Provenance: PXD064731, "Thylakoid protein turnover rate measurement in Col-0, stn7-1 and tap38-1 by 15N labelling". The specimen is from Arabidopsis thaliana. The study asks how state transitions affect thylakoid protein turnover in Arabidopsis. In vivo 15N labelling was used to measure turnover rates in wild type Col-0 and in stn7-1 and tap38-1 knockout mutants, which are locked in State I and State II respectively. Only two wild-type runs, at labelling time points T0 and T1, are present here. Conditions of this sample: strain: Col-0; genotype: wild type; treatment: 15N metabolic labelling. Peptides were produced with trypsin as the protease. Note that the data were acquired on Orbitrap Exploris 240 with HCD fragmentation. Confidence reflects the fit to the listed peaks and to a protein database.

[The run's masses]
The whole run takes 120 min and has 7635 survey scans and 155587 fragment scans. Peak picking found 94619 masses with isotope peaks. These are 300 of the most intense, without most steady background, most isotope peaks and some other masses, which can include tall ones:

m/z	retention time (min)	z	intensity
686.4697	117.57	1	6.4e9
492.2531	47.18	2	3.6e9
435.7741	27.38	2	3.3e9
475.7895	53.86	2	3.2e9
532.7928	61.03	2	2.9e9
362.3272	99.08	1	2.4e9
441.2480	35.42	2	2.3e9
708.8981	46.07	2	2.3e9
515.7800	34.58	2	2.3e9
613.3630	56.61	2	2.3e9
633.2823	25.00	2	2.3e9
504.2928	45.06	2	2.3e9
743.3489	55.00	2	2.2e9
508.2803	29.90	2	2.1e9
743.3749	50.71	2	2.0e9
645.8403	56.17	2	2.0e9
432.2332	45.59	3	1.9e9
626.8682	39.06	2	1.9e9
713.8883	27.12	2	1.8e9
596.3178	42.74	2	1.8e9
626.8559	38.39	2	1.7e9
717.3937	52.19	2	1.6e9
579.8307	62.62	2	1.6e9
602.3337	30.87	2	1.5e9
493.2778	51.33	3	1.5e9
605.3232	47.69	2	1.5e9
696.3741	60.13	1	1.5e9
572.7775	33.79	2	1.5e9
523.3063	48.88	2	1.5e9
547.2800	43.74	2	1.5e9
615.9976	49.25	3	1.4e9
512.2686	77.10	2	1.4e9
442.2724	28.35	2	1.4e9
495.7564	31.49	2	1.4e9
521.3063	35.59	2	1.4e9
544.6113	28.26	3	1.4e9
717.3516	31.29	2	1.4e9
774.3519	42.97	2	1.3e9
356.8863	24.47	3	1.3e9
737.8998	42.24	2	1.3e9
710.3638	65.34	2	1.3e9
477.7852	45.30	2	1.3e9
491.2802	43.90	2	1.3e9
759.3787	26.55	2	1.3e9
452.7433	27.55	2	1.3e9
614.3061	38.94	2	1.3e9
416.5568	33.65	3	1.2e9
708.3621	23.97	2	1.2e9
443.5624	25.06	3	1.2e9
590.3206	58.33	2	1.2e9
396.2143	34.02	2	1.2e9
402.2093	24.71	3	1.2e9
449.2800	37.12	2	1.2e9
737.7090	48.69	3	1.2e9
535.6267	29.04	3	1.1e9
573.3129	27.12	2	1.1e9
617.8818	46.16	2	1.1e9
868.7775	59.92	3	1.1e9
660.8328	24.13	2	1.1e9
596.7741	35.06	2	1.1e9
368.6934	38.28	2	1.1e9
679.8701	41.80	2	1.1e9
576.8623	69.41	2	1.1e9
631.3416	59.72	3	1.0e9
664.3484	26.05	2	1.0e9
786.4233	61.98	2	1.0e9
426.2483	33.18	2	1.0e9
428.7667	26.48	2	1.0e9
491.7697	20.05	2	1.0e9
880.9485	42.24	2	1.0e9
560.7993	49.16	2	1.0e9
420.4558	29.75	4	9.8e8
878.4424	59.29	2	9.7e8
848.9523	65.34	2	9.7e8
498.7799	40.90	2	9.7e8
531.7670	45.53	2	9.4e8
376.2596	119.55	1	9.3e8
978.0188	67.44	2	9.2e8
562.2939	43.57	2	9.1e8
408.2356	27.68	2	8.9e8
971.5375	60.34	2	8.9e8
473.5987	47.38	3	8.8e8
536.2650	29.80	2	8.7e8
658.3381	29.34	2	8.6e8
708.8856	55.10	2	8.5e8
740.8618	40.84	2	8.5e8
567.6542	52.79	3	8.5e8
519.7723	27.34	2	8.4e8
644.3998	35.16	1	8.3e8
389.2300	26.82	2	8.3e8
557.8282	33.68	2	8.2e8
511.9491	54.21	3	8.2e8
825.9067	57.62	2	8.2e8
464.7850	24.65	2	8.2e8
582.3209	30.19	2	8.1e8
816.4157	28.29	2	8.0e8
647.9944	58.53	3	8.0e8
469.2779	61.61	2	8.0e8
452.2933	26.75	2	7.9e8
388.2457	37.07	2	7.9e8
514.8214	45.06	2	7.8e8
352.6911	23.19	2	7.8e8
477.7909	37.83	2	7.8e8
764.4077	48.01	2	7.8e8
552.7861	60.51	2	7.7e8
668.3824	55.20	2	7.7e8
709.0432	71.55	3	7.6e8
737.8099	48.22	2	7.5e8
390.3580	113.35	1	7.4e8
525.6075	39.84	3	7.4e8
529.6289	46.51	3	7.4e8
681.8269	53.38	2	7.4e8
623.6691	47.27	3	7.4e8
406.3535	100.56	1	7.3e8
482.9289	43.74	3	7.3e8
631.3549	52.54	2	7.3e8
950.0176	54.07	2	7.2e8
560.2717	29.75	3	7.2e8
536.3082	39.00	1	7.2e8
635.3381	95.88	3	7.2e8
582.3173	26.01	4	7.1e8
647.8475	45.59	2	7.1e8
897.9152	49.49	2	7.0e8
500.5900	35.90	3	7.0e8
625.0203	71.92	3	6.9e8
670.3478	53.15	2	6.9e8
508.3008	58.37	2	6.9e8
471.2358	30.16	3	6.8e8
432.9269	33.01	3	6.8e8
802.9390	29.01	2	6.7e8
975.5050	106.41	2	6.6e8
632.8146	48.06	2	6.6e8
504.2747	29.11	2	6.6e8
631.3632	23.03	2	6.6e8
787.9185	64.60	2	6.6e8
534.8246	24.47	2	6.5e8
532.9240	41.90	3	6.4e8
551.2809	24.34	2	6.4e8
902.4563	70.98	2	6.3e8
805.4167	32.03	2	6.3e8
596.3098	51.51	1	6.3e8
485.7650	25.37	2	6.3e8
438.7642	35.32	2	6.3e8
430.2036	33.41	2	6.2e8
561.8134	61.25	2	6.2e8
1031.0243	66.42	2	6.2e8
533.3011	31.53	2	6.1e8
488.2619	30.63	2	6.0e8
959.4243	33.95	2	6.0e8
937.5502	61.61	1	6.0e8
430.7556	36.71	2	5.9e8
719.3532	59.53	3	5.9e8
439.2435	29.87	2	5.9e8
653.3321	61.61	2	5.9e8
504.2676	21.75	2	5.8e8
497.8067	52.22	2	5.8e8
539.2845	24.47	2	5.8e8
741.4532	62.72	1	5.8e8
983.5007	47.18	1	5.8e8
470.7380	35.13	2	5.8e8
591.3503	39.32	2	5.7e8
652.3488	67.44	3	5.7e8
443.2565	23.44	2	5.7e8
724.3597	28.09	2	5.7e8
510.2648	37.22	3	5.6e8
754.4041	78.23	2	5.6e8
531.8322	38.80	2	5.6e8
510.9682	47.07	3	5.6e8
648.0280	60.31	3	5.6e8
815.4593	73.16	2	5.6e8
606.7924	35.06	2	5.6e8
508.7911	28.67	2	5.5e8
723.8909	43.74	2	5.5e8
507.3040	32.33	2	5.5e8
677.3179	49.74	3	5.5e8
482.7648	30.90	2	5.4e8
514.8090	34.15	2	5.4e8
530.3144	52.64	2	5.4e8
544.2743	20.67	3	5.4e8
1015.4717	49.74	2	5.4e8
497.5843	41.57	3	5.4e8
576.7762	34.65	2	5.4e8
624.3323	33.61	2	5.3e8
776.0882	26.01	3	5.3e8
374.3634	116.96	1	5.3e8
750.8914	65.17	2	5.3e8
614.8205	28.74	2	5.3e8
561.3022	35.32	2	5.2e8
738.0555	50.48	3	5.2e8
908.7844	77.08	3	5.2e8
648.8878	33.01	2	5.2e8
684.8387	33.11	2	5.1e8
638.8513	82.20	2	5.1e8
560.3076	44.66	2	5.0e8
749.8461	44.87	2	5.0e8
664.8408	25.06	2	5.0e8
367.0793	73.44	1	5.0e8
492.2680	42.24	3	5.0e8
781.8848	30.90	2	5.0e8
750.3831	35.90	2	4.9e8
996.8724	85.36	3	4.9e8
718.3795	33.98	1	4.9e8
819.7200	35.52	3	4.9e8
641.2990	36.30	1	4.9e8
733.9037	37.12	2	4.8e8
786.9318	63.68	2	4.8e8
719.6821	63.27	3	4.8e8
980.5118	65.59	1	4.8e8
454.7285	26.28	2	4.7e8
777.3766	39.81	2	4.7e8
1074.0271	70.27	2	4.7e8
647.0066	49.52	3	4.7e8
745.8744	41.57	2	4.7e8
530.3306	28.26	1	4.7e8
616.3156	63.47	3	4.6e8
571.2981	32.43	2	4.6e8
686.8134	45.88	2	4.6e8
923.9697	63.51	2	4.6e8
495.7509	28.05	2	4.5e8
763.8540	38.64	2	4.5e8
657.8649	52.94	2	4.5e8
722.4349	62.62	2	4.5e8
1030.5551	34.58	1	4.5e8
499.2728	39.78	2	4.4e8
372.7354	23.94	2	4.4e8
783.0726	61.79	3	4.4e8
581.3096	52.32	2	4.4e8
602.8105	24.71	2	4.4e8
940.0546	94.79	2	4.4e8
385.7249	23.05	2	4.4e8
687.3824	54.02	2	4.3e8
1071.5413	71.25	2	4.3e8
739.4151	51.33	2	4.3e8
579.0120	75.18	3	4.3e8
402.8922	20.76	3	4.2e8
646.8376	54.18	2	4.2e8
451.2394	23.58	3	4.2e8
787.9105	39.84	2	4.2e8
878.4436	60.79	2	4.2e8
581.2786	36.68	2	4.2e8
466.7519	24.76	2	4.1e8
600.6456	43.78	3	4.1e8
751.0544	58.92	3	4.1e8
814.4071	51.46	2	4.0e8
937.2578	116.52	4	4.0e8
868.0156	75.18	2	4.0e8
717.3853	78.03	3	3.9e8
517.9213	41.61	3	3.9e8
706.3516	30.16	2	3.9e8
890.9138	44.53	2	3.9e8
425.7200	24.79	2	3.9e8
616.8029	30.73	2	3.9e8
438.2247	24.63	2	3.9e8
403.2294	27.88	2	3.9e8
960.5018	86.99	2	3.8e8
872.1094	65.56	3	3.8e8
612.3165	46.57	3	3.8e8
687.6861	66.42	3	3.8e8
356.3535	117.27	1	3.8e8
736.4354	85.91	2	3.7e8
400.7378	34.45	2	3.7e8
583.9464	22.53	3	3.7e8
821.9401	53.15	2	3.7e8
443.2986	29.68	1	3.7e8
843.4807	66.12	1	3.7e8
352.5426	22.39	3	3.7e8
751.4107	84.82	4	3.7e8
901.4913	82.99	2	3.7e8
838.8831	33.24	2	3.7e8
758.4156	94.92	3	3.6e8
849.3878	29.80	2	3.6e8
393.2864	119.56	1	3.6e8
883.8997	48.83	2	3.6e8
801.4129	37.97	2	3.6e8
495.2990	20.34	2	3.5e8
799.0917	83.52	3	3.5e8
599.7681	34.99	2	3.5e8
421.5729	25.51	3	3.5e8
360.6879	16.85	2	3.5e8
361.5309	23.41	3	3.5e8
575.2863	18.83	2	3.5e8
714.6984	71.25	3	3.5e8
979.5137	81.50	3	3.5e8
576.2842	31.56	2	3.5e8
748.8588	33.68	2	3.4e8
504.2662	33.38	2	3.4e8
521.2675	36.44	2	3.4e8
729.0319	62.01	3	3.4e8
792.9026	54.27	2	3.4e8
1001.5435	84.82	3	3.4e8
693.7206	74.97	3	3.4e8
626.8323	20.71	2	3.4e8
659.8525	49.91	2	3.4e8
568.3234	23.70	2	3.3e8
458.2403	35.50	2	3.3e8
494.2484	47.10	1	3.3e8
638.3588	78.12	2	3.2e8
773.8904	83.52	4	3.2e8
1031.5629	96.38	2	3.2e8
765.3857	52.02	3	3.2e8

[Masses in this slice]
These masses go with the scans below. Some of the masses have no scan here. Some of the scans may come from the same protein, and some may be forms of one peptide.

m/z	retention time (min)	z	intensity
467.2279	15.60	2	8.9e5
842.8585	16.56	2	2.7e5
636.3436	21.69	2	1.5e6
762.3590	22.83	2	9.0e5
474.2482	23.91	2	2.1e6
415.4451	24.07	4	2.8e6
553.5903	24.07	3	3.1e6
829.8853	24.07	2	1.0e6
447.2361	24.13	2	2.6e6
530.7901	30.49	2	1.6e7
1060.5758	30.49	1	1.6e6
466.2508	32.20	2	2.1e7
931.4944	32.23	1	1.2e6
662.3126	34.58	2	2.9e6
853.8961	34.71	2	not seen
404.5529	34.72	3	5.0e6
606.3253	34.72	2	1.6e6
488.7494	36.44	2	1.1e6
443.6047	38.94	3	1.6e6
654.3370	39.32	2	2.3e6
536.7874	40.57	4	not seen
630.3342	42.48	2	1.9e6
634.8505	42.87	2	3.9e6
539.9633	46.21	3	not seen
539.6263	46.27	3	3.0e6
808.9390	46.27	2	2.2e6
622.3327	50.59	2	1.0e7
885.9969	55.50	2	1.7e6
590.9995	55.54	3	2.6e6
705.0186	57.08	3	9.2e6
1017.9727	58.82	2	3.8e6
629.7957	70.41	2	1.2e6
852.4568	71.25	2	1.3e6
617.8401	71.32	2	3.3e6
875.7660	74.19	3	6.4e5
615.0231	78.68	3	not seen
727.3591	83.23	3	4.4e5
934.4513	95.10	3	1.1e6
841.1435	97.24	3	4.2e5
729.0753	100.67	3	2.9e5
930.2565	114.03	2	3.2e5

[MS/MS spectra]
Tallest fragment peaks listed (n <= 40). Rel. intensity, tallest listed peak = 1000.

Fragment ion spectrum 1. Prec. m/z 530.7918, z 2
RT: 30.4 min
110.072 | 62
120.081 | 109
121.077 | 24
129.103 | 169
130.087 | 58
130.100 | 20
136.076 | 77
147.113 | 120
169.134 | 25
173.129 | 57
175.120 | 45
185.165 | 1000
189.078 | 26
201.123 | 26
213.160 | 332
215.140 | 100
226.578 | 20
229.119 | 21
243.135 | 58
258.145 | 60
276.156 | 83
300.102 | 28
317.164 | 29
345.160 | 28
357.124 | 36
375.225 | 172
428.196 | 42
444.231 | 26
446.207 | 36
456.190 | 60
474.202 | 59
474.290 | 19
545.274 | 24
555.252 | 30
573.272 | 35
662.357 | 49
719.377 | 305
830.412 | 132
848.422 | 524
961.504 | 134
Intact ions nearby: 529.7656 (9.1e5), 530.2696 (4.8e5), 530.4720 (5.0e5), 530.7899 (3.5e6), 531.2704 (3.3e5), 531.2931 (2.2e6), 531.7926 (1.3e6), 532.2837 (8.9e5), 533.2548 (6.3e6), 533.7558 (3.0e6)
Interpretation: VLEGMGVVEK [99%]
From: Peptidyl-prolyl cis-trans isomerase CYP26-2, chloroplastic (CYP26-2, F4HTT6)
Peak labels:
129.103  y(1)-H2O
130.087  y(1)-NH3
147.113  y(1)
185.165  a(2)
201.123  internal-VE-CO
213.160  b(2)
215.140  internal-LE-CO
229.119  internal-VE
243.135  internal-LE
258.145  y(2)-H2O
276.156  y(2)
345.160  internal-GMGV
375.225  y(3)
474.290  y(4)
662.357  y(6)
719.377  y(7)
830.412  y(8)-H2O
848.422  y(8)
961.504  y(9)

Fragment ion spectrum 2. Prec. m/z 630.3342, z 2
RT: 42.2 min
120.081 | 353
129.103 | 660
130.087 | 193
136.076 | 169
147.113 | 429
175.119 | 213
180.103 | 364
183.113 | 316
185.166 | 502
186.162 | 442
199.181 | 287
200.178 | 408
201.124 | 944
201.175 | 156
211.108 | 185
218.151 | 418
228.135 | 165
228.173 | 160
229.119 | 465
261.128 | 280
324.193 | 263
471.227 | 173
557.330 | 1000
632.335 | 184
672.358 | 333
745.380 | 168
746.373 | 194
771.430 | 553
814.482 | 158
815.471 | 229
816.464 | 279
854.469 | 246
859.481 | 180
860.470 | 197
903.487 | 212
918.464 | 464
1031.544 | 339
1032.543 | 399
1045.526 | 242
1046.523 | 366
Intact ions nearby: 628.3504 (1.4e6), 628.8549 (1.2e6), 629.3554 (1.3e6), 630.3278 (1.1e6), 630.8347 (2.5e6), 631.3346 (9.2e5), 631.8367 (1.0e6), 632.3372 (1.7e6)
Interpretation: EVIM[+15.9949]VDPLEAK [99%]
From: hypothetical protein (AT9943_LOCUS16906, A0A7G2F1K9)
Peak labels:
129.103  y(1)-H2O
130.087  y(1)-NH3
147.113  y(1)
201.124  a(2)
211.108  b(2)-H2O
218.151  y(2)
229.119  b(2)
261.128  internal-IM[+15.9949]
324.193  b(3)-H2O
471.227  b(4)-H2O
557.330  y(5)
672.358  y(6)
771.430  y(7)
854.469  y(8)-CH4SO
918.464  y(8)
1031.544  y(9)
1032.543  y(9) iso1

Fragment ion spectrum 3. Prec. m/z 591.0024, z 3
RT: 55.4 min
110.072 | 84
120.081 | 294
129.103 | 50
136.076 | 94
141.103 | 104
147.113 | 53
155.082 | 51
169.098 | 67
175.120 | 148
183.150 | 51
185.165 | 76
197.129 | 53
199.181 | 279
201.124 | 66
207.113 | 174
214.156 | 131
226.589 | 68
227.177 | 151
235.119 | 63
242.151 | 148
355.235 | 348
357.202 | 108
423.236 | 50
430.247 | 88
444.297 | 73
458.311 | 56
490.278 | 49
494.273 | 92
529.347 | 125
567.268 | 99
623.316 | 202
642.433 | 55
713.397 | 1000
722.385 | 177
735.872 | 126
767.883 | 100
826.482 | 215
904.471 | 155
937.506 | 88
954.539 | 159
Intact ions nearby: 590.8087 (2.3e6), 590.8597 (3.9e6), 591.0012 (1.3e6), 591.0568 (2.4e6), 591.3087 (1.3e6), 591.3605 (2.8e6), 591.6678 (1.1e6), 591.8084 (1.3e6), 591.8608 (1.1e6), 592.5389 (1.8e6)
Interpretation: APPPGLYSGTSTLALVAR [90%]
From: ATP synthase E chain (AN1_LOCUS11362, A0A654F4D6)
Peak labels:
136.076  Y immonium
141.103  a(2)
169.098  b(2)
175.120  y(1)
458.311  y(4)
529.347  y(5)
642.433  y(6)
Probably co-isolated: LLQLPGDLVGR [z=2] - b(2) 227.177, b(3) 355.235, y(4) 444.297, y(7) 713.397, y(8) 826.482, y(9) 954.539

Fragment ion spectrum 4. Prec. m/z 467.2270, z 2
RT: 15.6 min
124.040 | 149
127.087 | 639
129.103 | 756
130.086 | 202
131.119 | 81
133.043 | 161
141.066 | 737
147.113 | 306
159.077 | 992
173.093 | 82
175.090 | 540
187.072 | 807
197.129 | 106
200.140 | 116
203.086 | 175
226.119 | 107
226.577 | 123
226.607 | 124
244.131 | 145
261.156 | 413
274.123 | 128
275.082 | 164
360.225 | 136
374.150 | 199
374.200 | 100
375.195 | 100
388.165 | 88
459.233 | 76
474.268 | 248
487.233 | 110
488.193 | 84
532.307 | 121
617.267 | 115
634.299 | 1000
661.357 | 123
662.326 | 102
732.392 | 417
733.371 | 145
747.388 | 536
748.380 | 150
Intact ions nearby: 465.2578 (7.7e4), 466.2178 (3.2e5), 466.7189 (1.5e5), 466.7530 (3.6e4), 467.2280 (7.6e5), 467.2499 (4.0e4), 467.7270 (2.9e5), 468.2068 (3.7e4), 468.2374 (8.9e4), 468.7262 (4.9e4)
Interpretation: GEIC[+57.0215]NVNK [99%]
From: Peptidyl-prolyl cis-trans isomerase CYP26-2, chloroplastic (CYP26-2, F4HTT6)
Peak labels:
129.103  y(1)-H2O
130.086  y(1)-NH3
133.043  C(cam) immonium
147.113  y(1)
159.077  a(2)
187.072  b(2)
244.131  y(2)-NH3
261.156  y(2)
274.123  internal-IC[+57.0215]
275.082  internal-C[+57.0215]N
360.225  y(3)
374.150  internal-C[+57.0215]NV
388.165  internal-IC[+57.0215]N
474.268  y(4)
487.233  internal-IC[+57.0215]NV
488.193  internal-C[+57.0215]NVN
617.267  y(5)-NH3
634.299  y(5)
747.388  y(6)

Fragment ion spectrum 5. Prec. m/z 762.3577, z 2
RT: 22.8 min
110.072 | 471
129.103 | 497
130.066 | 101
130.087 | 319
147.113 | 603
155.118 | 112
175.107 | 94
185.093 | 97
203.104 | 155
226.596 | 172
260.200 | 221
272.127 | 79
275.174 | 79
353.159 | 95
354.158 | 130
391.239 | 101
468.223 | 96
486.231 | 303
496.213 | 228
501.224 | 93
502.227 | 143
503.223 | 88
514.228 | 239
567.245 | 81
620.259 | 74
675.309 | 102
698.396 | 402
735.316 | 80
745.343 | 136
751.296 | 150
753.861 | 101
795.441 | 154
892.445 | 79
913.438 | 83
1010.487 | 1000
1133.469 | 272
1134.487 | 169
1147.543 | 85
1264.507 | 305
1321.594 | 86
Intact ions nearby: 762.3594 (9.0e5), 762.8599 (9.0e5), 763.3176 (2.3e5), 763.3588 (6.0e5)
Interpretation: TTSSHPTYEEMIK [99%]
From: Histone H1.2 (At2g30620, P26569)
Peak labels:
110.072  H immonium
129.103  y(1)-H2O
130.087  y(1)-NH3
147.113  y(1)
175.107  a(2)
185.093  b(2)-H2O
203.104  b(2)
260.200  y(2)
272.127  b(3)-H2O
391.239  y(3)
486.231  a(5)
496.213  b(5)-H2O
514.228  b(5)
567.245  b(10)++
620.259  internal-PTYEE
751.296  internal-PTYEEM
913.438  y(7)
1010.487  y(8)
1133.469  b(10)
1147.543  y(9)
1264.507  b(11)
1321.594  y(11)

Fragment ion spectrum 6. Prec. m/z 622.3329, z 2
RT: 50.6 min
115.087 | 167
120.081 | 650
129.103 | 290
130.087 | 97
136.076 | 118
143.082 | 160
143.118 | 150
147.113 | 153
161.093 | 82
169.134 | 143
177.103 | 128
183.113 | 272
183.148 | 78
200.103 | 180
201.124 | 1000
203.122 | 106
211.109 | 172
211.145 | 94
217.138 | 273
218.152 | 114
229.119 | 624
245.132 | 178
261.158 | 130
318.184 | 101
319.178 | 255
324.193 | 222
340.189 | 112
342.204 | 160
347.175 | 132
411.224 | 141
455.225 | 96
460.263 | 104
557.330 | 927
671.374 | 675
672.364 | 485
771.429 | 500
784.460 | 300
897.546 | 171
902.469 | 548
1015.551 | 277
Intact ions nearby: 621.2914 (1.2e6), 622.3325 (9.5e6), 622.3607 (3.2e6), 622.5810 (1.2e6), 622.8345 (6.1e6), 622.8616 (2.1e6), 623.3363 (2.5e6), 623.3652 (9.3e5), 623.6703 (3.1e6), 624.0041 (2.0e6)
Compared with scan 2, this peptide measures about 16.00 Da lighter. The peaks in common include that scan's b(2), y(1), y(2), y(5), y(6) and y(7). Moved by the same mass: that scan's y(8) to 902.469, y(9) to 1015.551.
Interpretation: EVIMVDPLEAK [99%]
From: hypothetical protein (AT9943_LOCUS16906, A0A7G2F1K9)
Peak labels:
129.103  y(1)-H2O
130.087  y(1)-NH3
147.113  y(1)
183.148  internal-PL-CO
201.124  a(2)
211.109  b(2)-H2O
211.145  internal-PL
217.138  internal-IM-CO
218.152  y(2)
229.119  b(2)
245.132  internal-IM
324.193  b(3)-H2O
340.189  internal-PLE
342.204  b(3)
411.224  internal-PLEA
557.330  y(5)
672.364  y(6)
771.429  y(7)
902.469  y(8)
1015.551  y(9)

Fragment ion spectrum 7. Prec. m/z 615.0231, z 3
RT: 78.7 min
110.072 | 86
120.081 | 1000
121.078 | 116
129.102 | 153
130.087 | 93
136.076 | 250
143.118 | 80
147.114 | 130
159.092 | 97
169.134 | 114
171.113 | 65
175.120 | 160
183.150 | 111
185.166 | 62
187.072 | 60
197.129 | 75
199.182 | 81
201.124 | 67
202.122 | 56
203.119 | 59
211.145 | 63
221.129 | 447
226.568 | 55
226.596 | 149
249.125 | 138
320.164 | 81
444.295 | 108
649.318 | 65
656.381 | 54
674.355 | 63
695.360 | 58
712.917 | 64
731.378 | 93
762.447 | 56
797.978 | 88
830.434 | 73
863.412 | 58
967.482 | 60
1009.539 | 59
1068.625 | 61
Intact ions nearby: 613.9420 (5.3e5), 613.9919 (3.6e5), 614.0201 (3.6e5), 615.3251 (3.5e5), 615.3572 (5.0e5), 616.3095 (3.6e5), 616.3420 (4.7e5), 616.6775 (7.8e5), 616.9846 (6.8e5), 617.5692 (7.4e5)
Interpretation: TFAVLSGVHSLVVC[+57.0215]LLK [90%]
From: Chloroplastic import inner membrane translocase subunit TIM22-2 (TIM22-2, Q94EH2) (or a close relative)
Peak labels:
110.072  H immonium
120.081  F immonium
129.102  y(1)-H2O
130.087  y(1)-NH3
143.118  internal-AV-CO
147.114  y(1)
171.113  internal-AV
201.124  internal-LS
221.129  a(2)
249.125  b(2)
320.164  b(3)
656.381  y(12)++
712.917  y(13)++
762.447  y(14)++
797.978  y(15)++
1068.625  y(9)

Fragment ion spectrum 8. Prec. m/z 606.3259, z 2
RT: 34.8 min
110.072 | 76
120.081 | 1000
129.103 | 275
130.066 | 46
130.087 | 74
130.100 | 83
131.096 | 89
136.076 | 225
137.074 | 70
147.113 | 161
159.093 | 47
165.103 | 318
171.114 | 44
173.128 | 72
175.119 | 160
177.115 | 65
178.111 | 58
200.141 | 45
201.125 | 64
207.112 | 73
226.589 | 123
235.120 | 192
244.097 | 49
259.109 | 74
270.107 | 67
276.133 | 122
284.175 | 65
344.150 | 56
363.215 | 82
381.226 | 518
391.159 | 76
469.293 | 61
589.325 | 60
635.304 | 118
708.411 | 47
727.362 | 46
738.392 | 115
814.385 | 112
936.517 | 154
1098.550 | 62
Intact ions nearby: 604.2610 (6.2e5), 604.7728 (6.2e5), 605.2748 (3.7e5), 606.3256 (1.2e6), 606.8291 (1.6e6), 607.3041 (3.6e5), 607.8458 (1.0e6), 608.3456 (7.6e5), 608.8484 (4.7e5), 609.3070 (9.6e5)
Interpretation: FQDLDLVPHK [99%]
From: NADH dehydrogenase [ubiquinone] 1 alpha subcomplex subunit 9, mitochondrial (At2g20360, Q9SK66)
Peak labels:
110.072  H immonium
120.081  F immonium
129.103  y(1)-H2O
130.087  y(1)-NH3
147.113  y(1)
235.120  internal-PH
259.109  b(2)-NH3
276.133  b(2)
284.175  y(2)
363.215  y(3)-H2O
381.226  y(3)
391.159  b(3)
708.411  y(6)
814.385  b(7)-NH3
936.517  y(8)

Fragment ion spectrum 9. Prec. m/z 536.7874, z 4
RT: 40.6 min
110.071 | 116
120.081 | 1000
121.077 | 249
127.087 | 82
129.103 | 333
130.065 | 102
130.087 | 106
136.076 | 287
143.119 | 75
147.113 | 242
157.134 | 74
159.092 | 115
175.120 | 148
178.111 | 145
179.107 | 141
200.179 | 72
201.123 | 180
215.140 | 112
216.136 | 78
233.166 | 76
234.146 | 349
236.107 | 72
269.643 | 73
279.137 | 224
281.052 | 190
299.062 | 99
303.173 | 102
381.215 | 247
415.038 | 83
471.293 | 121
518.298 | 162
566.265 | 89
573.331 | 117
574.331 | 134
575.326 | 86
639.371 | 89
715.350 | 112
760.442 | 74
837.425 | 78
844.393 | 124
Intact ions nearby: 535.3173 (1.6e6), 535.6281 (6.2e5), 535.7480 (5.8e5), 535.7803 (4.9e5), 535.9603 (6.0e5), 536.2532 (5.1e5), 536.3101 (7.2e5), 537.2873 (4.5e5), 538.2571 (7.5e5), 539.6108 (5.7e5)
Interpretation: GSHNIGVAMATEHGLVVPNIK [60%]
From: Lipoamide acyltransferase component of branched-chain alpha-keto acid dehydrogenase complex, mitochondrial (BCE2, Q9M7Z1), if the peptide is right
Peak labels:
110.071  H immonium
129.103  y(1)-H2O
130.087  y(1)-NH3
147.113  y(1)
179.107  y(3)-NH3++
471.293  y(4)
566.265  b(6)
639.371  y(12)++
837.425  b(17)++

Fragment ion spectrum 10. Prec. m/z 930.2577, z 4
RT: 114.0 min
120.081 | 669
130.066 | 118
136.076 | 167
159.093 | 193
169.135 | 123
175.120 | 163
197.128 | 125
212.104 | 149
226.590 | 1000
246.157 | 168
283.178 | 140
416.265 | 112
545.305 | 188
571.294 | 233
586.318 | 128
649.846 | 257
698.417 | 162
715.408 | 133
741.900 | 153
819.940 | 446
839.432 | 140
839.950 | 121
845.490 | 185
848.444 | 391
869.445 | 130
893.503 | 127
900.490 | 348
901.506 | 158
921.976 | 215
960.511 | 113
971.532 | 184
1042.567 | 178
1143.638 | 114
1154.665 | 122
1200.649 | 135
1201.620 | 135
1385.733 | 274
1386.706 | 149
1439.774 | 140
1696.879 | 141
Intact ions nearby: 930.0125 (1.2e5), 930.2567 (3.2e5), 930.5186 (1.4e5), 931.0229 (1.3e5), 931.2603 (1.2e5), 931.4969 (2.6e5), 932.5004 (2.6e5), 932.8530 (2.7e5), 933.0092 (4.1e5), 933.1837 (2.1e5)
Interpretation: not identified

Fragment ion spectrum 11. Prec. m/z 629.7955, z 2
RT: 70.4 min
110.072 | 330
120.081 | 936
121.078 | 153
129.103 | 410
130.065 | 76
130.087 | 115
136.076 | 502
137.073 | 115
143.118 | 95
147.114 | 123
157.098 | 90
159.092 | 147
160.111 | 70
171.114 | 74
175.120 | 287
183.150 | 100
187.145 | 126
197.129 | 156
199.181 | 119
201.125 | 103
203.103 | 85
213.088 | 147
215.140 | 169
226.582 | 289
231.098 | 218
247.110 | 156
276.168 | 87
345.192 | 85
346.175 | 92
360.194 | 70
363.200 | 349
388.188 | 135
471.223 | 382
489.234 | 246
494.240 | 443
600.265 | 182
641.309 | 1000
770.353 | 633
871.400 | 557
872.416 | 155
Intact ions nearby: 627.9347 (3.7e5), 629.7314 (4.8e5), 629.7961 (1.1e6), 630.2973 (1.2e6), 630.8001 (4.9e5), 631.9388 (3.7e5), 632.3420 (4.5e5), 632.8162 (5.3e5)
Interpretation: [-17.0265]-QYLTEFMSTR [99%]
From: PsbP domain-containing protein 1, chloroplastic (PPD1, O23403)
Peak labels:
120.081  F immonium
136.076  Y immonium
175.120  y(1)
187.145  internal-LT-CO
197.129  internal-LT-H2O
203.103  internal-TE-CO
213.088  internal-TE-H2O
215.140  internal-LT
231.098  internal-TE
247.110  a(2)
276.168  y(2)
345.192  y(3)-H2O
346.175  y(3)-NH3
360.194  a(3)
363.200  y(3)
388.188  b(3)
471.223  b(4)-H2O
489.234  b(4)
494.240  y(4)
600.265  b(5)-H2O
641.309  y(5)
770.353  y(6)
871.400  y(7)

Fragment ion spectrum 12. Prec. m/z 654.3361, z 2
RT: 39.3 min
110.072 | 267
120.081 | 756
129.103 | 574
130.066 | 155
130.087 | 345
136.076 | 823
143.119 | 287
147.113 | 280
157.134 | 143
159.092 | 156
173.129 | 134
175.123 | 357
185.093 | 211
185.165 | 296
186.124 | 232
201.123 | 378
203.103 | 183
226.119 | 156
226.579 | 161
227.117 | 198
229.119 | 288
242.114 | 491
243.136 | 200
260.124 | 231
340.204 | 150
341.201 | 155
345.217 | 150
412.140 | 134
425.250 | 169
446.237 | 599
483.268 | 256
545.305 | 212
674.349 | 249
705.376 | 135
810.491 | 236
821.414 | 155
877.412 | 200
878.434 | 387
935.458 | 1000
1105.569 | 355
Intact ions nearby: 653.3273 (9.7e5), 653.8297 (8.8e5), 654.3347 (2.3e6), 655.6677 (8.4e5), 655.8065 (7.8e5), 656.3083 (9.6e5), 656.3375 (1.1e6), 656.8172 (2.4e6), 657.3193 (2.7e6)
Interpretation: TTGLGGFEVPSSR [99%]
From: Pantothenate kinase 2 (PANK2, Q8L5Y9)
Peak labels:
120.081  F immonium
185.093  b(2)-H2O
201.123  internal-EV-CO
203.103  b(2)
229.119  internal-EV
242.114  b(3)-H2O
260.124  b(3)
446.237  y(4)
545.305  y(5)
674.349  y(6)
821.414  y(7)
878.434  y(8)
935.458  y(9)
1105.569  y(11)

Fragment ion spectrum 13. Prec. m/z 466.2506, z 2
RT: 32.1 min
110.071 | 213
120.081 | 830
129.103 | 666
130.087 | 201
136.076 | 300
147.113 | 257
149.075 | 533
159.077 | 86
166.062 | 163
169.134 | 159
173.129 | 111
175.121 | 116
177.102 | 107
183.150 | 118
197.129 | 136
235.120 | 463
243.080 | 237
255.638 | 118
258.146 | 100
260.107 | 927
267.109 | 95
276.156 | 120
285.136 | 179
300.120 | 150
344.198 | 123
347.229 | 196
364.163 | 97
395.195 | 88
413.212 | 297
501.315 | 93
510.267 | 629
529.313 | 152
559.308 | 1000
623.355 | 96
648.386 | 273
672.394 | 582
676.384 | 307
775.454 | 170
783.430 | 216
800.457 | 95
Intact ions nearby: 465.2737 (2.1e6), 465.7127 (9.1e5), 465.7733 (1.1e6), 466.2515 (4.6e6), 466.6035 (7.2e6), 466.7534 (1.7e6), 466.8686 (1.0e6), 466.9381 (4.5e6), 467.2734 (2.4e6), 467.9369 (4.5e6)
Interpretation: MQIPDSLK [99%]
From: Large ribosomal subunit protein uL6c (RPL6, O23049)
Peak labels:
129.103  y(1)-H2O
130.087  y(1)-NH3
147.113  y(1)
243.080  b(2)-NH3
260.107  b(2)
300.120  internal-PDS
347.229  y(3)
559.308  y(5)
672.394  y(6)
783.430  y(7)-NH3
800.457  y(7)
Probably co-isolated: GFKPVFVIPHEK [z=3] - y(2) 276.156, y(4) 510.267, b(5) 529.313, y(5) 623.355, b(6) 676.384, b(7) 775.454

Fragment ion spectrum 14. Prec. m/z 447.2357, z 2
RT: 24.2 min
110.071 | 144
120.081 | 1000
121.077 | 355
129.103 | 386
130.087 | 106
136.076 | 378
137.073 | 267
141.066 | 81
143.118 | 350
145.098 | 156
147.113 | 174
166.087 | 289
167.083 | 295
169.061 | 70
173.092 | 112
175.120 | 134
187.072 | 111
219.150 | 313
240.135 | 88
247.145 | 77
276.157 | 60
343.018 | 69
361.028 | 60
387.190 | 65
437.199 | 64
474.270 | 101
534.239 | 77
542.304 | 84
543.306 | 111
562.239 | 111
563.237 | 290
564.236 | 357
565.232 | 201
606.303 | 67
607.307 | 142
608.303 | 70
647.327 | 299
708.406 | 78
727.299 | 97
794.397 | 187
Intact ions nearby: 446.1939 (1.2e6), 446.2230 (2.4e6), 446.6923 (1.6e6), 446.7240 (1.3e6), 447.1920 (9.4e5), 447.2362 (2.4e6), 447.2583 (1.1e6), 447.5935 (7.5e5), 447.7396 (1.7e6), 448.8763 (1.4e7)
Interpretation: VFLEEEK [99%]
From: PsbP domain-containing protein 1, chloroplastic (PPD1, O23403) (or a close relative)
Peak labels:
120.081  F immonium
129.103  y(1)-H2O
130.087  y(1)-NH3
147.113  y(1)
219.150  a(2)
247.145  b(2)
276.157  y(2)
387.190  y(3)-H2O
534.239  y(4)
647.327  y(5)
794.397  y(6)

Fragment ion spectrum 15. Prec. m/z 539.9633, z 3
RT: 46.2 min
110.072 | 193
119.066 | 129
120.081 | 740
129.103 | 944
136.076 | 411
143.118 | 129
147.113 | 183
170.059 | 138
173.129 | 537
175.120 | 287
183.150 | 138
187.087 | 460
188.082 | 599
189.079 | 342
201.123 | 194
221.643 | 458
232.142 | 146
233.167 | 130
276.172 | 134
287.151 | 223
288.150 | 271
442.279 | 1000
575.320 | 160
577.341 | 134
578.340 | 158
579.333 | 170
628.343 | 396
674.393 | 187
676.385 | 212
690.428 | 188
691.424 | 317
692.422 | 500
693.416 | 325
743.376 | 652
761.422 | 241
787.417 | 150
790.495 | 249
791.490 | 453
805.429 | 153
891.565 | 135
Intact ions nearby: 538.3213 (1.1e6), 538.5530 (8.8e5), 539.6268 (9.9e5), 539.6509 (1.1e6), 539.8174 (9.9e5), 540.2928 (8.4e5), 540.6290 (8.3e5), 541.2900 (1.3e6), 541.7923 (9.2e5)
Interpretation: KAFIDVSIDGEPIGR as its M+1 isotope [99%]
From: Peptidyl-prolyl cis-trans isomerase CYP26-2, chloroplastic (CYP26-2, F4HTT6)
Peak labels:
120.081  F immonium
175.120  y(1)
221.643  y(4)++
232.142  y(2)
442.279  y(4)
575.320  b(5)
628.343  y(6)
674.393  b(6)
743.376  y(7)
761.422  b(7)

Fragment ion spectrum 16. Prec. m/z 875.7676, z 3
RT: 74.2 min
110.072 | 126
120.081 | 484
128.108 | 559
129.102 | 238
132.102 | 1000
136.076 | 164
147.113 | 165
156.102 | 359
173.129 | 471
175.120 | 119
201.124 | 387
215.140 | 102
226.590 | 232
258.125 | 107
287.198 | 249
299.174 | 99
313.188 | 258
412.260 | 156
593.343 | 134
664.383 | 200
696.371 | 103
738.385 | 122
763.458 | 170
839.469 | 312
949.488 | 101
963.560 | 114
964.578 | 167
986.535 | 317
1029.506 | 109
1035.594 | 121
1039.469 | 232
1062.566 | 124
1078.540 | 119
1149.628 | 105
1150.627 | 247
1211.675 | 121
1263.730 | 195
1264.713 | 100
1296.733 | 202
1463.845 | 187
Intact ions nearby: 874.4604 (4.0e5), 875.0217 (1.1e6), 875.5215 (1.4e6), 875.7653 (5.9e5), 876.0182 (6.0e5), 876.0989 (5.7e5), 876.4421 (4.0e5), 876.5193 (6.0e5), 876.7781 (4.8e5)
Interpretation: GDANIVEC[+57.0215]AYVASHVTELPFFASK [40%]
From: Malate dehydrogenase 1, peroxisomal (PMDH1, O82399), if the peptide is right
Peak labels:
110.072  H immonium
120.081  F immonium
129.102  y(1)-H2O
136.076  Y immonium
147.113  y(1)
696.371  y(6)

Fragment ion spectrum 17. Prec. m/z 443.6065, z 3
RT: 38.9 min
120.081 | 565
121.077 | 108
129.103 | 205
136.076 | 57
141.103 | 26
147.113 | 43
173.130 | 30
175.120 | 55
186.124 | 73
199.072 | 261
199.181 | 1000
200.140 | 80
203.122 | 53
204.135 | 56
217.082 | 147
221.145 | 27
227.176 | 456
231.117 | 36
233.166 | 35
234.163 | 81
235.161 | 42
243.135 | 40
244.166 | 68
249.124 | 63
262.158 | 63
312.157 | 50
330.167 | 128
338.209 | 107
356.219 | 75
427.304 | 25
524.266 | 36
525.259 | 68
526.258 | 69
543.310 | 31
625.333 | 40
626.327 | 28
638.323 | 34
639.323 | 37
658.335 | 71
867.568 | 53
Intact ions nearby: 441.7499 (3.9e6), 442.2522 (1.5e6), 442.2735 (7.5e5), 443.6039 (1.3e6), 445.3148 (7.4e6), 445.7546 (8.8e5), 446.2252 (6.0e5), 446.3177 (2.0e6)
Interpretation: FEGKPLVQILGK [55%]
From: 3-deoxy-manno-octulosonate cytidylyltransferase, mitochondrial (KDSB, Q9C920), if the peptide is right
Peak labels:
120.081  F immonium
129.103  y(1)-H2O
147.113  y(1)
186.124  y(2)-H2O
204.135  y(2)
249.124  a(2)
867.568  y(8)

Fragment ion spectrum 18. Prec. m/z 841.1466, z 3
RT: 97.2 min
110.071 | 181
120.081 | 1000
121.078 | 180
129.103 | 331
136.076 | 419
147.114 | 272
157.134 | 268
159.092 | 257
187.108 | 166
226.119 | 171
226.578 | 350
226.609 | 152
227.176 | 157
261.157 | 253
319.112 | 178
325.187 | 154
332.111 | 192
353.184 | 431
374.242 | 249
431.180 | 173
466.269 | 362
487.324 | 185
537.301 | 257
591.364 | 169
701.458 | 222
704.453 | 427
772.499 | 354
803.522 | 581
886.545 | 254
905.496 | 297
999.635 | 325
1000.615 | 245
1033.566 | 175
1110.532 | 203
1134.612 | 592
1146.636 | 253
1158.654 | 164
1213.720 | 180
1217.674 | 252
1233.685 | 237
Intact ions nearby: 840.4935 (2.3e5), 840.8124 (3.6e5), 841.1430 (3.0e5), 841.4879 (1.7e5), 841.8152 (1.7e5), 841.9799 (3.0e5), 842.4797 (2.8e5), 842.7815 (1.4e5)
Interpretation: QRPLLIVAEDVESDALATLILNK [90%]
From: Chaperonin CPN60-like 1, mitochondrial (At2g33210, Q8L7B5)
Peak labels:
129.103  y(1)-H2O
147.114  y(1)
261.157  y(2)
332.111  internal-ESD
374.242  y(3)
431.180  internal-DVES
487.324  y(4)
591.364  b(5)-NH3
701.458  y(6)
704.453  b(6)-NH3
772.499  y(7)
803.522  b(7)-NH3

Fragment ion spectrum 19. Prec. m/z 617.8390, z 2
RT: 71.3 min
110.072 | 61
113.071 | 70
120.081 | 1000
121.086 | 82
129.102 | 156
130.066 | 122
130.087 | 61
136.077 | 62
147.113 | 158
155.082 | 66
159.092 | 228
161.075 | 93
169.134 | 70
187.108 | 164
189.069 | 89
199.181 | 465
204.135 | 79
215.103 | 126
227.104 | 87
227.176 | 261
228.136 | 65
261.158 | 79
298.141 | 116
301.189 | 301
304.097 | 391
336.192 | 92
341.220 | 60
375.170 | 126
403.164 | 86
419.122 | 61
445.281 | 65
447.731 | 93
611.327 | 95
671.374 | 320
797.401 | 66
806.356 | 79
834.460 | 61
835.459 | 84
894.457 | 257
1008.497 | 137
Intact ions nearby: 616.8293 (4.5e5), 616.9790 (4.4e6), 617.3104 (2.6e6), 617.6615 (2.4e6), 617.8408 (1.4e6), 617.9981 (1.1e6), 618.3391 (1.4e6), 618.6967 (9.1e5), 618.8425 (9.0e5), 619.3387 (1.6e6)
Interpretation: ILNPWSMFVK [99%]
From: NADH dehydrogenase [ubiquinone] 1 alpha subcomplex subunit 9, mitochondrial (At2g20360, Q9SK66)
Peak labels:
120.081  F immonium
121.086  F immonium iso1
129.102  y(1)-H2O
130.087  y(1)-NH3
147.113  y(1)
159.092  W immonium
199.181  a(2)
227.176  b(2)
228.136  internal-LN
341.220  b(3)
447.731  y(7)++
611.327  y(5)
797.401  y(6)
894.457  y(7)
1008.497  y(8)

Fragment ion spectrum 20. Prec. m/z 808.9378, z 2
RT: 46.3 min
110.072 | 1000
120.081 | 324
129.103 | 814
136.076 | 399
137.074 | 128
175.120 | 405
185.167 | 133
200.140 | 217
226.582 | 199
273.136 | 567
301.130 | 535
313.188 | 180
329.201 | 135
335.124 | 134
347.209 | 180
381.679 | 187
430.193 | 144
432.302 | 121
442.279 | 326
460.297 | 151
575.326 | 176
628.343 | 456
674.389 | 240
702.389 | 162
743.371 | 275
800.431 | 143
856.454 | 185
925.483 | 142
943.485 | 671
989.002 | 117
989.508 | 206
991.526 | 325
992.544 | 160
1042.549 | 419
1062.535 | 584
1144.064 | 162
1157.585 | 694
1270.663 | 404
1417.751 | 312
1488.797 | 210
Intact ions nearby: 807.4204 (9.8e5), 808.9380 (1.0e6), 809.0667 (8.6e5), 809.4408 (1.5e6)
Interpretation: KAFIDVSIDGEPIGR [99%]
From: Peptidyl-prolyl cis-trans isomerase CYP26-2, chloroplastic (CYP26-2, F4HTT6)
Peak labels:
120.081  F immonium
175.120  y(1)
200.140  b(2)
329.201  b(3)-H2O
347.209  b(3)
432.302  a(4)
442.279  y(4)
460.297  b(4)
575.326  b(5)
628.343  y(6)
674.389  b(6)
743.371  y(7)
800.431  precursor-NH3++
856.454  y(8)
925.483  y(9)-H2O
943.485  y(9)
1042.549  y(10)
1157.585  y(11)
1270.663  y(12)
1417.751  y(13)
1488.797  y(14)

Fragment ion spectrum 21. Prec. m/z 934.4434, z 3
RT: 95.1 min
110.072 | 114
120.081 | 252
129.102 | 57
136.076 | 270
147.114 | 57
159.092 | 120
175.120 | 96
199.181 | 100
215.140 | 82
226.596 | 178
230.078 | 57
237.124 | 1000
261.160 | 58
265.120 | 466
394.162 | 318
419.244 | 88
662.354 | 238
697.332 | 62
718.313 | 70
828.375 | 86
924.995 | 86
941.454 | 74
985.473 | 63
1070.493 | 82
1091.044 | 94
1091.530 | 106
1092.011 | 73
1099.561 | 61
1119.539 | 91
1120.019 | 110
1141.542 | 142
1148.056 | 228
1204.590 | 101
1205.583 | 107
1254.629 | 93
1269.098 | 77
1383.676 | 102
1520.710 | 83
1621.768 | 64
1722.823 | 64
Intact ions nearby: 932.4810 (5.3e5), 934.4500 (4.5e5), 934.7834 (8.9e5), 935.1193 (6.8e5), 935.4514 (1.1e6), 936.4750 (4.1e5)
Interpretation: TYELGGPDVFTTHELAEIMYDMIR [99%]
From: NADH dehydrogenase [ubiquinone] 1 alpha subcomplex subunit 9, mitochondrial (At2g20360, Q9SK66)
Peak labels:
110.072  H immonium
120.081  F immonium
136.076  Y immonium
175.120  y(1)
237.124  a(2)
265.120  b(2)
394.162  b(3)
419.244  y(3)
697.332  y(5)
828.375  y(6)
941.454  y(7)
1070.493  y(8)
1119.539  y(19)++
1141.542  y(9)
1148.056  y(20)++
1204.590  y(21)++
1254.629  y(10)
1269.098  y(22)++
1383.676  y(11)
1520.710  y(12)
1621.768  y(13)
1722.823  y(14)

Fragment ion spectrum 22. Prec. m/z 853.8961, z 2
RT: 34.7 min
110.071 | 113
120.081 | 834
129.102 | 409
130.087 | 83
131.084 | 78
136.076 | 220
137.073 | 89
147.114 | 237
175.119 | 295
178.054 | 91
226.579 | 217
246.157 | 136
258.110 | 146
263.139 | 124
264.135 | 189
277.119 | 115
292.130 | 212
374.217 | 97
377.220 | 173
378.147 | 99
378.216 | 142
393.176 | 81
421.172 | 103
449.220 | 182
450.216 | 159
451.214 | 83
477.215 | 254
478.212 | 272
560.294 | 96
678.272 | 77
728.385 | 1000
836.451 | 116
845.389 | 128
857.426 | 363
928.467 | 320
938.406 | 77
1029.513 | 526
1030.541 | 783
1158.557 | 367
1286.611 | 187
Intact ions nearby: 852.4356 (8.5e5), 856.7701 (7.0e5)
Interpretation: SGFEQETAEPAWQAR [99%]
From: hypothetical protein (AT9943_LOCUS16906, A0A7G2F1K9)
Peak labels:
120.081  F immonium
175.119  y(1)
246.157  y(2)
258.110  internal-EQ
264.135  a(3)
277.119  internal-FE
292.130  b(3)
374.217  y(3)
393.176  a(4)
421.172  b(4)
560.294  y(4)
678.272  b(6)
728.385  y(6)
845.389  precursor-NH3++
857.426  y(7)
928.467  y(8)
1029.513  y(9)
1158.557  y(10)
1286.611  y(11)

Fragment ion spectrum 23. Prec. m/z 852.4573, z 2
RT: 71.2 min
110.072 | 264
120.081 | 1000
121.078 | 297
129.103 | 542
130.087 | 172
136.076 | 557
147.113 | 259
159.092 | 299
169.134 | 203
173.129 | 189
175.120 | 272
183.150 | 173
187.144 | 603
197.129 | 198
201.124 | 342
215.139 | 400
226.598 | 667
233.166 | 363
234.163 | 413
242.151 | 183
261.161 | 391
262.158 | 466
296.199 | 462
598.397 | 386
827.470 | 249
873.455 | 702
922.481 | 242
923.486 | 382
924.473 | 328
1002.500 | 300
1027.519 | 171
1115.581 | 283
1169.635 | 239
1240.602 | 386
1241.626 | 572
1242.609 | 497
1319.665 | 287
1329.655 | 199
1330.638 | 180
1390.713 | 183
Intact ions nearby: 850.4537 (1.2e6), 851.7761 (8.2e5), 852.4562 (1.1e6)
Interpretation: VTLAGFLEPQC[+57.0215]LDLK [99%]
From: Anamorsin homolog (At5g18400, Q8L7Z3)
Peak labels:
120.081  F immonium
129.103  y(1)-H2O
130.087  y(1)-NH3
147.113  y(1)
173.129  a(2)
201.124  b(2)
242.151  internal-LAG
296.199  b(3)-H2O
873.455  y(7)
1002.500  y(8)
1115.581  y(9)
1319.665  y(11)
1390.713  y(12)

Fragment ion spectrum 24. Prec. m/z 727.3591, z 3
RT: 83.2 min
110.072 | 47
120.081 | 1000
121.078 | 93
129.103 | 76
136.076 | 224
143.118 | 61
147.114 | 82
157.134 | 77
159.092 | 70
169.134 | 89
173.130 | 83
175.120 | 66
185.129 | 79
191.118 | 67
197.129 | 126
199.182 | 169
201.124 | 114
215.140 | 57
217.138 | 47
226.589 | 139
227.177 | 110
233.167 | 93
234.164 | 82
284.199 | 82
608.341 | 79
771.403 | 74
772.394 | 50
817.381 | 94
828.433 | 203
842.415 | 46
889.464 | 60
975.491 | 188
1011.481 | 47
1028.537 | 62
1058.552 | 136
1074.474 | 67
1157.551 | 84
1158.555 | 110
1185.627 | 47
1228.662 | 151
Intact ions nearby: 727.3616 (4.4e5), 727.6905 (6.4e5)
Interpretation: FAGDAAGGAVMGSIFGYGSGLFK [90%]
From: Chloroplastic import inner membrane translocase subunit TIM22-2 (TIM22-2, Q94EH2)
Peak labels:
120.081  F immonium
129.103  y(1)-H2O
136.076  Y immonium
147.114  y(1)
173.130  internal-SI-CO
191.118  a(2)
201.124  internal-SI
608.341  y(6)
771.403  y(7)
817.381  b(10)
828.433  y(8)
975.491  y(9)
1074.474  b(13)-H2O

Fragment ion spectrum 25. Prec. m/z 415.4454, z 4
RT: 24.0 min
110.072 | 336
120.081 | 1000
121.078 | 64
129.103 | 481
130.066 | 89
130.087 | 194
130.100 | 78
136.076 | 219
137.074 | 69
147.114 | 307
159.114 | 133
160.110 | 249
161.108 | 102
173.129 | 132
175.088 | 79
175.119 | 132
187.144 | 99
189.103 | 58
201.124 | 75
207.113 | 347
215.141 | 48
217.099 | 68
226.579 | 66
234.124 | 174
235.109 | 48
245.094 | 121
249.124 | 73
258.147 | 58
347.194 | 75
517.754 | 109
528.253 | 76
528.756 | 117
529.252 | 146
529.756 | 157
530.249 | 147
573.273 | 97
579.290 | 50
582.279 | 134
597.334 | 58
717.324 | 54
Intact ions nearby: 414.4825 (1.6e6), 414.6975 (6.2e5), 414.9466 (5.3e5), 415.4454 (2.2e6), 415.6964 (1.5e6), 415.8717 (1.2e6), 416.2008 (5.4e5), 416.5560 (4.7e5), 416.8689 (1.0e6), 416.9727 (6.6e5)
Interpretation: NFSFEDANHHIAEK [90%]
From: NADH dehydrogenase [ubiquinone] 1 alpha subcomplex subunit 9, mitochondrial (At2g20360, Q9SK66)
Peak labels:
110.072  H immonium
120.081  F immonium
129.103  y(1)-H2O
130.066  y(2)-NH3++
130.087  y(1)-NH3
147.114  y(1)
207.113  internal-FS-CO
217.099  internal-FS-H2O
234.124  a(2)
235.109  internal-FS
245.094  b(2)-NH3
258.147  y(2)-H2O
347.194  y(3)
517.754  y(9)++
573.273  y(10)-H2O++
582.279  y(10)++
597.334  y(5)

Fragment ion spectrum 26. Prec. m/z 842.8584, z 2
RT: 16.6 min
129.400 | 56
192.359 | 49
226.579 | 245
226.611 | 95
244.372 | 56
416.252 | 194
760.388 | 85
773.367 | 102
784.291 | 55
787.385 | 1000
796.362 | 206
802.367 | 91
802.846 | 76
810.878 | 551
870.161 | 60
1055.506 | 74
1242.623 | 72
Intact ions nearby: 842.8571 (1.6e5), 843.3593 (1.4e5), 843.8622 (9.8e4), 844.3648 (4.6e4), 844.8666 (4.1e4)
Interpretation: no confident match

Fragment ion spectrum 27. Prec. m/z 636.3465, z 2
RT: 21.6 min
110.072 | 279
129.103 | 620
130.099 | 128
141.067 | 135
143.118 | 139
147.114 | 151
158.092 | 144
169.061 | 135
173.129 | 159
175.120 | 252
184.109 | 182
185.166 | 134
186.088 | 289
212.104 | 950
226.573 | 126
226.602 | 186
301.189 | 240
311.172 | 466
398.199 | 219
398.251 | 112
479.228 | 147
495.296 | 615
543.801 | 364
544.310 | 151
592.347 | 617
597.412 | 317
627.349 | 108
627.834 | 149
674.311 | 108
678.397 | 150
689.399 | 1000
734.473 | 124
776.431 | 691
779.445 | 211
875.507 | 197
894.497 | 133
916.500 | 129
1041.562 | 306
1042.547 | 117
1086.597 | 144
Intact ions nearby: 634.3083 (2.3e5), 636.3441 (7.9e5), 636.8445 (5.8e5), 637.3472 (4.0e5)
Interpretation: ANPNVSPPPPPGK [99%]
From: hypothetical protein (AT9943_LOCUS16906, A0A7G2F1K9)
Peak labels:
129.103  y(1)-H2O
147.114  y(1)
158.092  a(2)
169.061  b(2)-NH3
184.109  internal-NP-CO
186.088  b(2)
212.104  internal-NP
301.189  y(3)
311.172  internal-PNV
479.228  b(5)-NH3
495.296  y(5)
543.801  y(11)++
592.347  y(6)
627.834  precursor-NH3++
689.399  y(7)
776.431  y(8)
875.507  y(9)
1086.597  y(11)

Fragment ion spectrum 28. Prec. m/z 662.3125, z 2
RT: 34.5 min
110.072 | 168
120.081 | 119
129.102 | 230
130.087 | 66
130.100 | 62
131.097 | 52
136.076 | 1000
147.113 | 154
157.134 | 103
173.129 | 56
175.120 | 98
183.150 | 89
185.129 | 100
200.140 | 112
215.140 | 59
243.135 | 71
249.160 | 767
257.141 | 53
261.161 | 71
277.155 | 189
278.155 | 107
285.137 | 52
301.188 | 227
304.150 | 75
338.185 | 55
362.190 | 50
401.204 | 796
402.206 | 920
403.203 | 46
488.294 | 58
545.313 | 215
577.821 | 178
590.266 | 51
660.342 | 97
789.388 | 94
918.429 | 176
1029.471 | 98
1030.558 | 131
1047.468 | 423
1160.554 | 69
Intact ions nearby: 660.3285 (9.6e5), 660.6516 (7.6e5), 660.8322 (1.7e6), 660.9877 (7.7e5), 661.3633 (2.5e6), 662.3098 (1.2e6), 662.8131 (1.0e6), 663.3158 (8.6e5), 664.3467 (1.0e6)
Interpretation: YLEEEDGPLMK [99%]
From: Outer envelope pore protein 16-3, chloroplastic/mitochondrial (OEP163, O48528)
Peak labels:
129.102  y(1)-H2O
130.087  y(1)-NH3
136.076  Y immonium
147.113  y(1)
215.140  internal-LE-CO
243.135  internal-LE
249.160  a(2)
277.155  b(2)
278.155  y(2)
488.294  y(4)
545.313  y(5)
660.342  y(6)
789.388  y(7)
918.429  y(8)
1029.471  y(9)-H2O
1047.468  y(9)
1160.554  y(10)

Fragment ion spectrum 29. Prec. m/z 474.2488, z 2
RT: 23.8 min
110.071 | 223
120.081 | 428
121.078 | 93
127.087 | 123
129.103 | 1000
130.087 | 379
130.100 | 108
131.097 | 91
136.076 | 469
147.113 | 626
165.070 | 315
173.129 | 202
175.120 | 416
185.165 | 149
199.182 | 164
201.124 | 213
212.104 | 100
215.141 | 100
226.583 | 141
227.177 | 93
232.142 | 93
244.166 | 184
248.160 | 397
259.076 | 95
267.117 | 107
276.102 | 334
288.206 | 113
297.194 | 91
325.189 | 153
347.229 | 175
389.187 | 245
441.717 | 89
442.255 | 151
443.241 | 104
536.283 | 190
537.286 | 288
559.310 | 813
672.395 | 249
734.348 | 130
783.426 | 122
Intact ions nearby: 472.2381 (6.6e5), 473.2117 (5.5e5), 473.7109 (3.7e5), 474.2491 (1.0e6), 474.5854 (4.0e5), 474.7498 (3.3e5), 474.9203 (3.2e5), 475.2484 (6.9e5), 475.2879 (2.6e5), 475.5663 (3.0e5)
Relative to scan 13, the neutral mass is about 16.00 Da heavier. The peaks in common include scan 13's y(1), y(3), y(5) and y(6). Moved by the same mass: scan 13's b(2) to 276.102.
Interpretation: M[+15.9949]QIPDSLK [99%]
From: Large ribosomal subunit protein uL6c (RPL6, O23049)
Peak labels:
129.103  y(1)-H2O
130.087  y(1)-NH3
147.113  y(1)
212.104  b(2)-CH4SO
259.076  b(2)-NH3
276.102  b(2)
325.189  b(3)-CH4SO
347.229  y(3)
389.187  b(3)
559.310  y(5)
672.395  y(6)
783.426  y(7)-NH3

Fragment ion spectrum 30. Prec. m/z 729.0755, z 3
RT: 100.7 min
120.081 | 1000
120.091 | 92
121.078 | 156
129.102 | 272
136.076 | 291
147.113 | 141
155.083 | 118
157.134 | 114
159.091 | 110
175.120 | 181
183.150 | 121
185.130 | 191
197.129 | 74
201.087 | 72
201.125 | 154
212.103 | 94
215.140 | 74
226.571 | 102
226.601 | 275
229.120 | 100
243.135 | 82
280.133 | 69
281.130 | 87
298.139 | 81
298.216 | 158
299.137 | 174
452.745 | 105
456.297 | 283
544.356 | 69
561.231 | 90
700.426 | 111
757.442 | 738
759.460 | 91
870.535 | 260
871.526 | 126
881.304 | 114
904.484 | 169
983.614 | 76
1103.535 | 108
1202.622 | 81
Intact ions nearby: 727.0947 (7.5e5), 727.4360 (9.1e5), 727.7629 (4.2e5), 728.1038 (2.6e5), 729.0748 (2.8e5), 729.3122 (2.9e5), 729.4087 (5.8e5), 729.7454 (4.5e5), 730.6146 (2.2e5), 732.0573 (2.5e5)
Interpretation: ALLFVDNSGADVILGMLPLAR [99%]
From: Pantothenate kinase 2 (PANK2, Q8L5Y9)
Peak labels:
120.081  F immonium
157.134  a(2)
175.120  y(1)
185.130  b(2)
298.216  b(3)
456.297  y(4)
544.356  b(5)
700.426  y(6)
757.442  y(7)
870.535  y(8)
983.614  y(9)
1103.535  b(11)
1202.622  b(12)

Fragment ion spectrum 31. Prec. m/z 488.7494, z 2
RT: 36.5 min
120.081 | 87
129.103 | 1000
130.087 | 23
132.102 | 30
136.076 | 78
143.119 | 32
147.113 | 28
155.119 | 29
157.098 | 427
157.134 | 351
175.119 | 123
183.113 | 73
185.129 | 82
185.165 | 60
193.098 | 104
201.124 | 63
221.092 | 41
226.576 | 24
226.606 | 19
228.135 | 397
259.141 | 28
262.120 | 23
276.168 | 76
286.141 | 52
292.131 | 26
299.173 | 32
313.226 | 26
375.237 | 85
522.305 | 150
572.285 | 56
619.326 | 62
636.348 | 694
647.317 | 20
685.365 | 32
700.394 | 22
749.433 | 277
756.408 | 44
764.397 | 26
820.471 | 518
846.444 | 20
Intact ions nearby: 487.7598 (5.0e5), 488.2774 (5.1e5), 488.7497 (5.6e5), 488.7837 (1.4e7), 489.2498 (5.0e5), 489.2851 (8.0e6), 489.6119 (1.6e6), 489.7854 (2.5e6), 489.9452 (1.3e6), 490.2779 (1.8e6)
Interpretation: GYAIYFSR [90%]
From: 3-deoxy-manno-octulosonate cytidylyltransferase, mitochondrial (KDSB, Q9C920)
Peak labels:
120.081  F immonium
136.076  Y immonium
175.119  y(1)
193.098  a(2)
221.092  b(2)
292.131  b(3)
572.285  y(4)
685.365  y(5)
756.408  y(6)
Probably co-isolated: GVAINFVTR [z=2] - b(2) 157.098, b(3) 228.135, y(2) 276.168, y(3) 375.237, y(4) 522.305, y(5) 636.348, y(6) 749.433, y(7) 820.471

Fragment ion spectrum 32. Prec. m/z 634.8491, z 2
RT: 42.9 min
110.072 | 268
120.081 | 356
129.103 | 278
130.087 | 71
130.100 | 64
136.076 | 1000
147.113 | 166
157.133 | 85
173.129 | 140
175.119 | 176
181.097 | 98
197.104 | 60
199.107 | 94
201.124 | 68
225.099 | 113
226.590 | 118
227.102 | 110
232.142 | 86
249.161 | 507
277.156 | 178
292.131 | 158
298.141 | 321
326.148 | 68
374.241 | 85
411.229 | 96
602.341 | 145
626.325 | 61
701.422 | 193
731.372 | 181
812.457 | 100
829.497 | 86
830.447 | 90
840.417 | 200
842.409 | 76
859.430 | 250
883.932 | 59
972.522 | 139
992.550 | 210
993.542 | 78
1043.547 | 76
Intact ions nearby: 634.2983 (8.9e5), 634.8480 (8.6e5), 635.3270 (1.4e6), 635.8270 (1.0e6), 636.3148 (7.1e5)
Interpretation: LYYQVEVNIK [99%]
From: PsbP domain-containing protein 1, chloroplastic (PPD1, O23403)
Peak labels:
129.103  y(1)-H2O
130.087  y(1)-NH3
136.076  Y immonium
147.113  y(1)
249.161  a(2)
277.156  b(2)
292.131  internal-YQ
374.241  y(3)
701.422  y(6)
812.457  y(7)-NH3
992.550  y(8)

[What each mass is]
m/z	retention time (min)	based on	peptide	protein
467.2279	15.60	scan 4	GEIC[+57.0215]NVNK	CYP26-2
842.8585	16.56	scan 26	unknown	-
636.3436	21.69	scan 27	ANPNVSPPPPPGK	hypothetical protein (A0A7G2F1K9)
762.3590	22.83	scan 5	TTSSHPTYEEMIK	At2g30620
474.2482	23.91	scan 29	M[+15.9949]QIPDSLK	RPL6
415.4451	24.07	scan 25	NFSFEDANHHIAEK	At2g20360
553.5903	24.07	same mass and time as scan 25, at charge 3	NFSFEDANHHIAEK	At2g20360
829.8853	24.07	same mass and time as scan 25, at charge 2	NFSFEDANHHIAEK	At2g20360
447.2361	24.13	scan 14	VFLEEEK	PPD1 (or a close relative)
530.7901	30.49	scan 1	VLEGMGVVEK	CYP26-2
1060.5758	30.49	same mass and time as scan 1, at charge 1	VLEGMGVVEK	CYP26-2
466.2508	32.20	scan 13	MQIPDSLK	RPL6
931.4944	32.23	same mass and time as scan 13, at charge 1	MQIPDSLK	RPL6
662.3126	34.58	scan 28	YLEEEDGPLMK	OEP163
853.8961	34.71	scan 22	SGFEQETAEPAWQAR	hypothetical protein (A0A7G2F1K9)
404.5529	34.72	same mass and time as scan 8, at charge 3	FQDLDLVPHK	At2g20360
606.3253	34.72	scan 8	FQDLDLVPHK	At2g20360
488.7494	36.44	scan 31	GYAIYFSR	KDSB
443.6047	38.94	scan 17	FEGKPLVQILGK (uncertain)	KDSB, if the peptide is right
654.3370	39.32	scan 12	TTGLGGFEVPSSR	PANK2
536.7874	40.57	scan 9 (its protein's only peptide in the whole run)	GSHNIGVAMATEHGLVVPNIK (uncertain)	BCE2, if the peptide is right (rests on one peptide)
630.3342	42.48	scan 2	EVIM[+15.9949]VDPLEAK	hypothetical protein (A0A7G2F1K9)
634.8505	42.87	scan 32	LYYQVEVNIK	PPD1
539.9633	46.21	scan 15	KAFIDVSIDGEPIGR as its M+1 isotope	CYP26-2
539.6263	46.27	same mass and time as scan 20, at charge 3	KAFIDVSIDGEPIGR	CYP26-2
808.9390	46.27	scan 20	KAFIDVSIDGEPIGR	CYP26-2
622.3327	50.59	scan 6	EVIMVDPLEAK	hypothetical protein (A0A7G2F1K9)
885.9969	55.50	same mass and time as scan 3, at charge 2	APPPGLYSGTSTLALVAR	ATP synthase E chain (A0A654F4D6)
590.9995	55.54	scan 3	APPPGLYSGTSTLALVAR	ATP synthase E chain (A0A654F4D6)
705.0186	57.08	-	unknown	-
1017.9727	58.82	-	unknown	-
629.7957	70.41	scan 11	[-17.0265]-QYLTEFMSTR	PPD1
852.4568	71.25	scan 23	VTLAGFLEPQC[+57.0215]LDLK	At5g18400
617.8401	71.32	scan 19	ILNPWSMFVK	At2g20360
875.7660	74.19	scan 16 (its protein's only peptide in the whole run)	GDANIVEC[+57.0215]AYVASHVTELPFFASK (only a guess)	PMDH1, if the peptide is right (rests on one peptide)
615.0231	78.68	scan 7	TFAVLSGVHSLVVC[+57.0215]LLK	TIM22-2 (or a close relative)
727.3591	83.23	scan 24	FAGDAAGGAVMGSIFGYGSGLFK	TIM22-2
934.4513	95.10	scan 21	TYELGGPDVFTTHELAEIMYDMIR	At2g20360
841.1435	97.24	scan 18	QRPLLIVAEDVESDALATLILNK	At2g33210
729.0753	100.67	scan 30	ALLFVDNSGADVILGMLPLAR	PANK2
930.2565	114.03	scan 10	unknown	-

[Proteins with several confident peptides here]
- Scans 1, 4, 15 and 20: 3 peptides of Peptidyl-prolyl cis-trans isomerase CYP26-2, chloroplastic (CYP26-2, F4HTT6). These scans cover residues 93-107, 184-191 and 254-263 of its 317 residues.
- Scans 2, 6, 22 and 27: 3 peptides of hypothetical protein (AT9943_LOCUS16906, A0A7G2F1K9). These scans cover residues 238-252, 348-360 and 366-376 of its 443 residues.
- Scans 7 and 24: 2 peptides of Chloroplastic import inner membrane translocase subunit TIM22-2 (TIM22-2, Q94EH2). These scans cover residues 51-73 and 90-106 of its 210 residues. 1 of the peptides could also come from a close relative.
- Scans 8, 19, 21 and 25: 4 peptides of NADH dehydrogenase [ubiquinone] 1 alpha subcomplex subunit 9, mitochondrial (At2g20360, Q9SK66). These scans cover residues 153-166, 229-238, 279-302 and 360-369 of its 402 residues.
- Scans 11, 14 and 32: 3 peptides of PsbP domain-containing protein 1, chloroplastic (PPD1, O23403). These scans cover residues 180-189, 211-220 and 267-273 of its 287 residues. 1 of the peptides could also come from a close relative.
- Scans 12 and 30: 2 peptides of Pantothenate kinase 2 (PANK2, Q8L5Y9). These scans cover residues 488-500 and 726-746 of its 901 residues.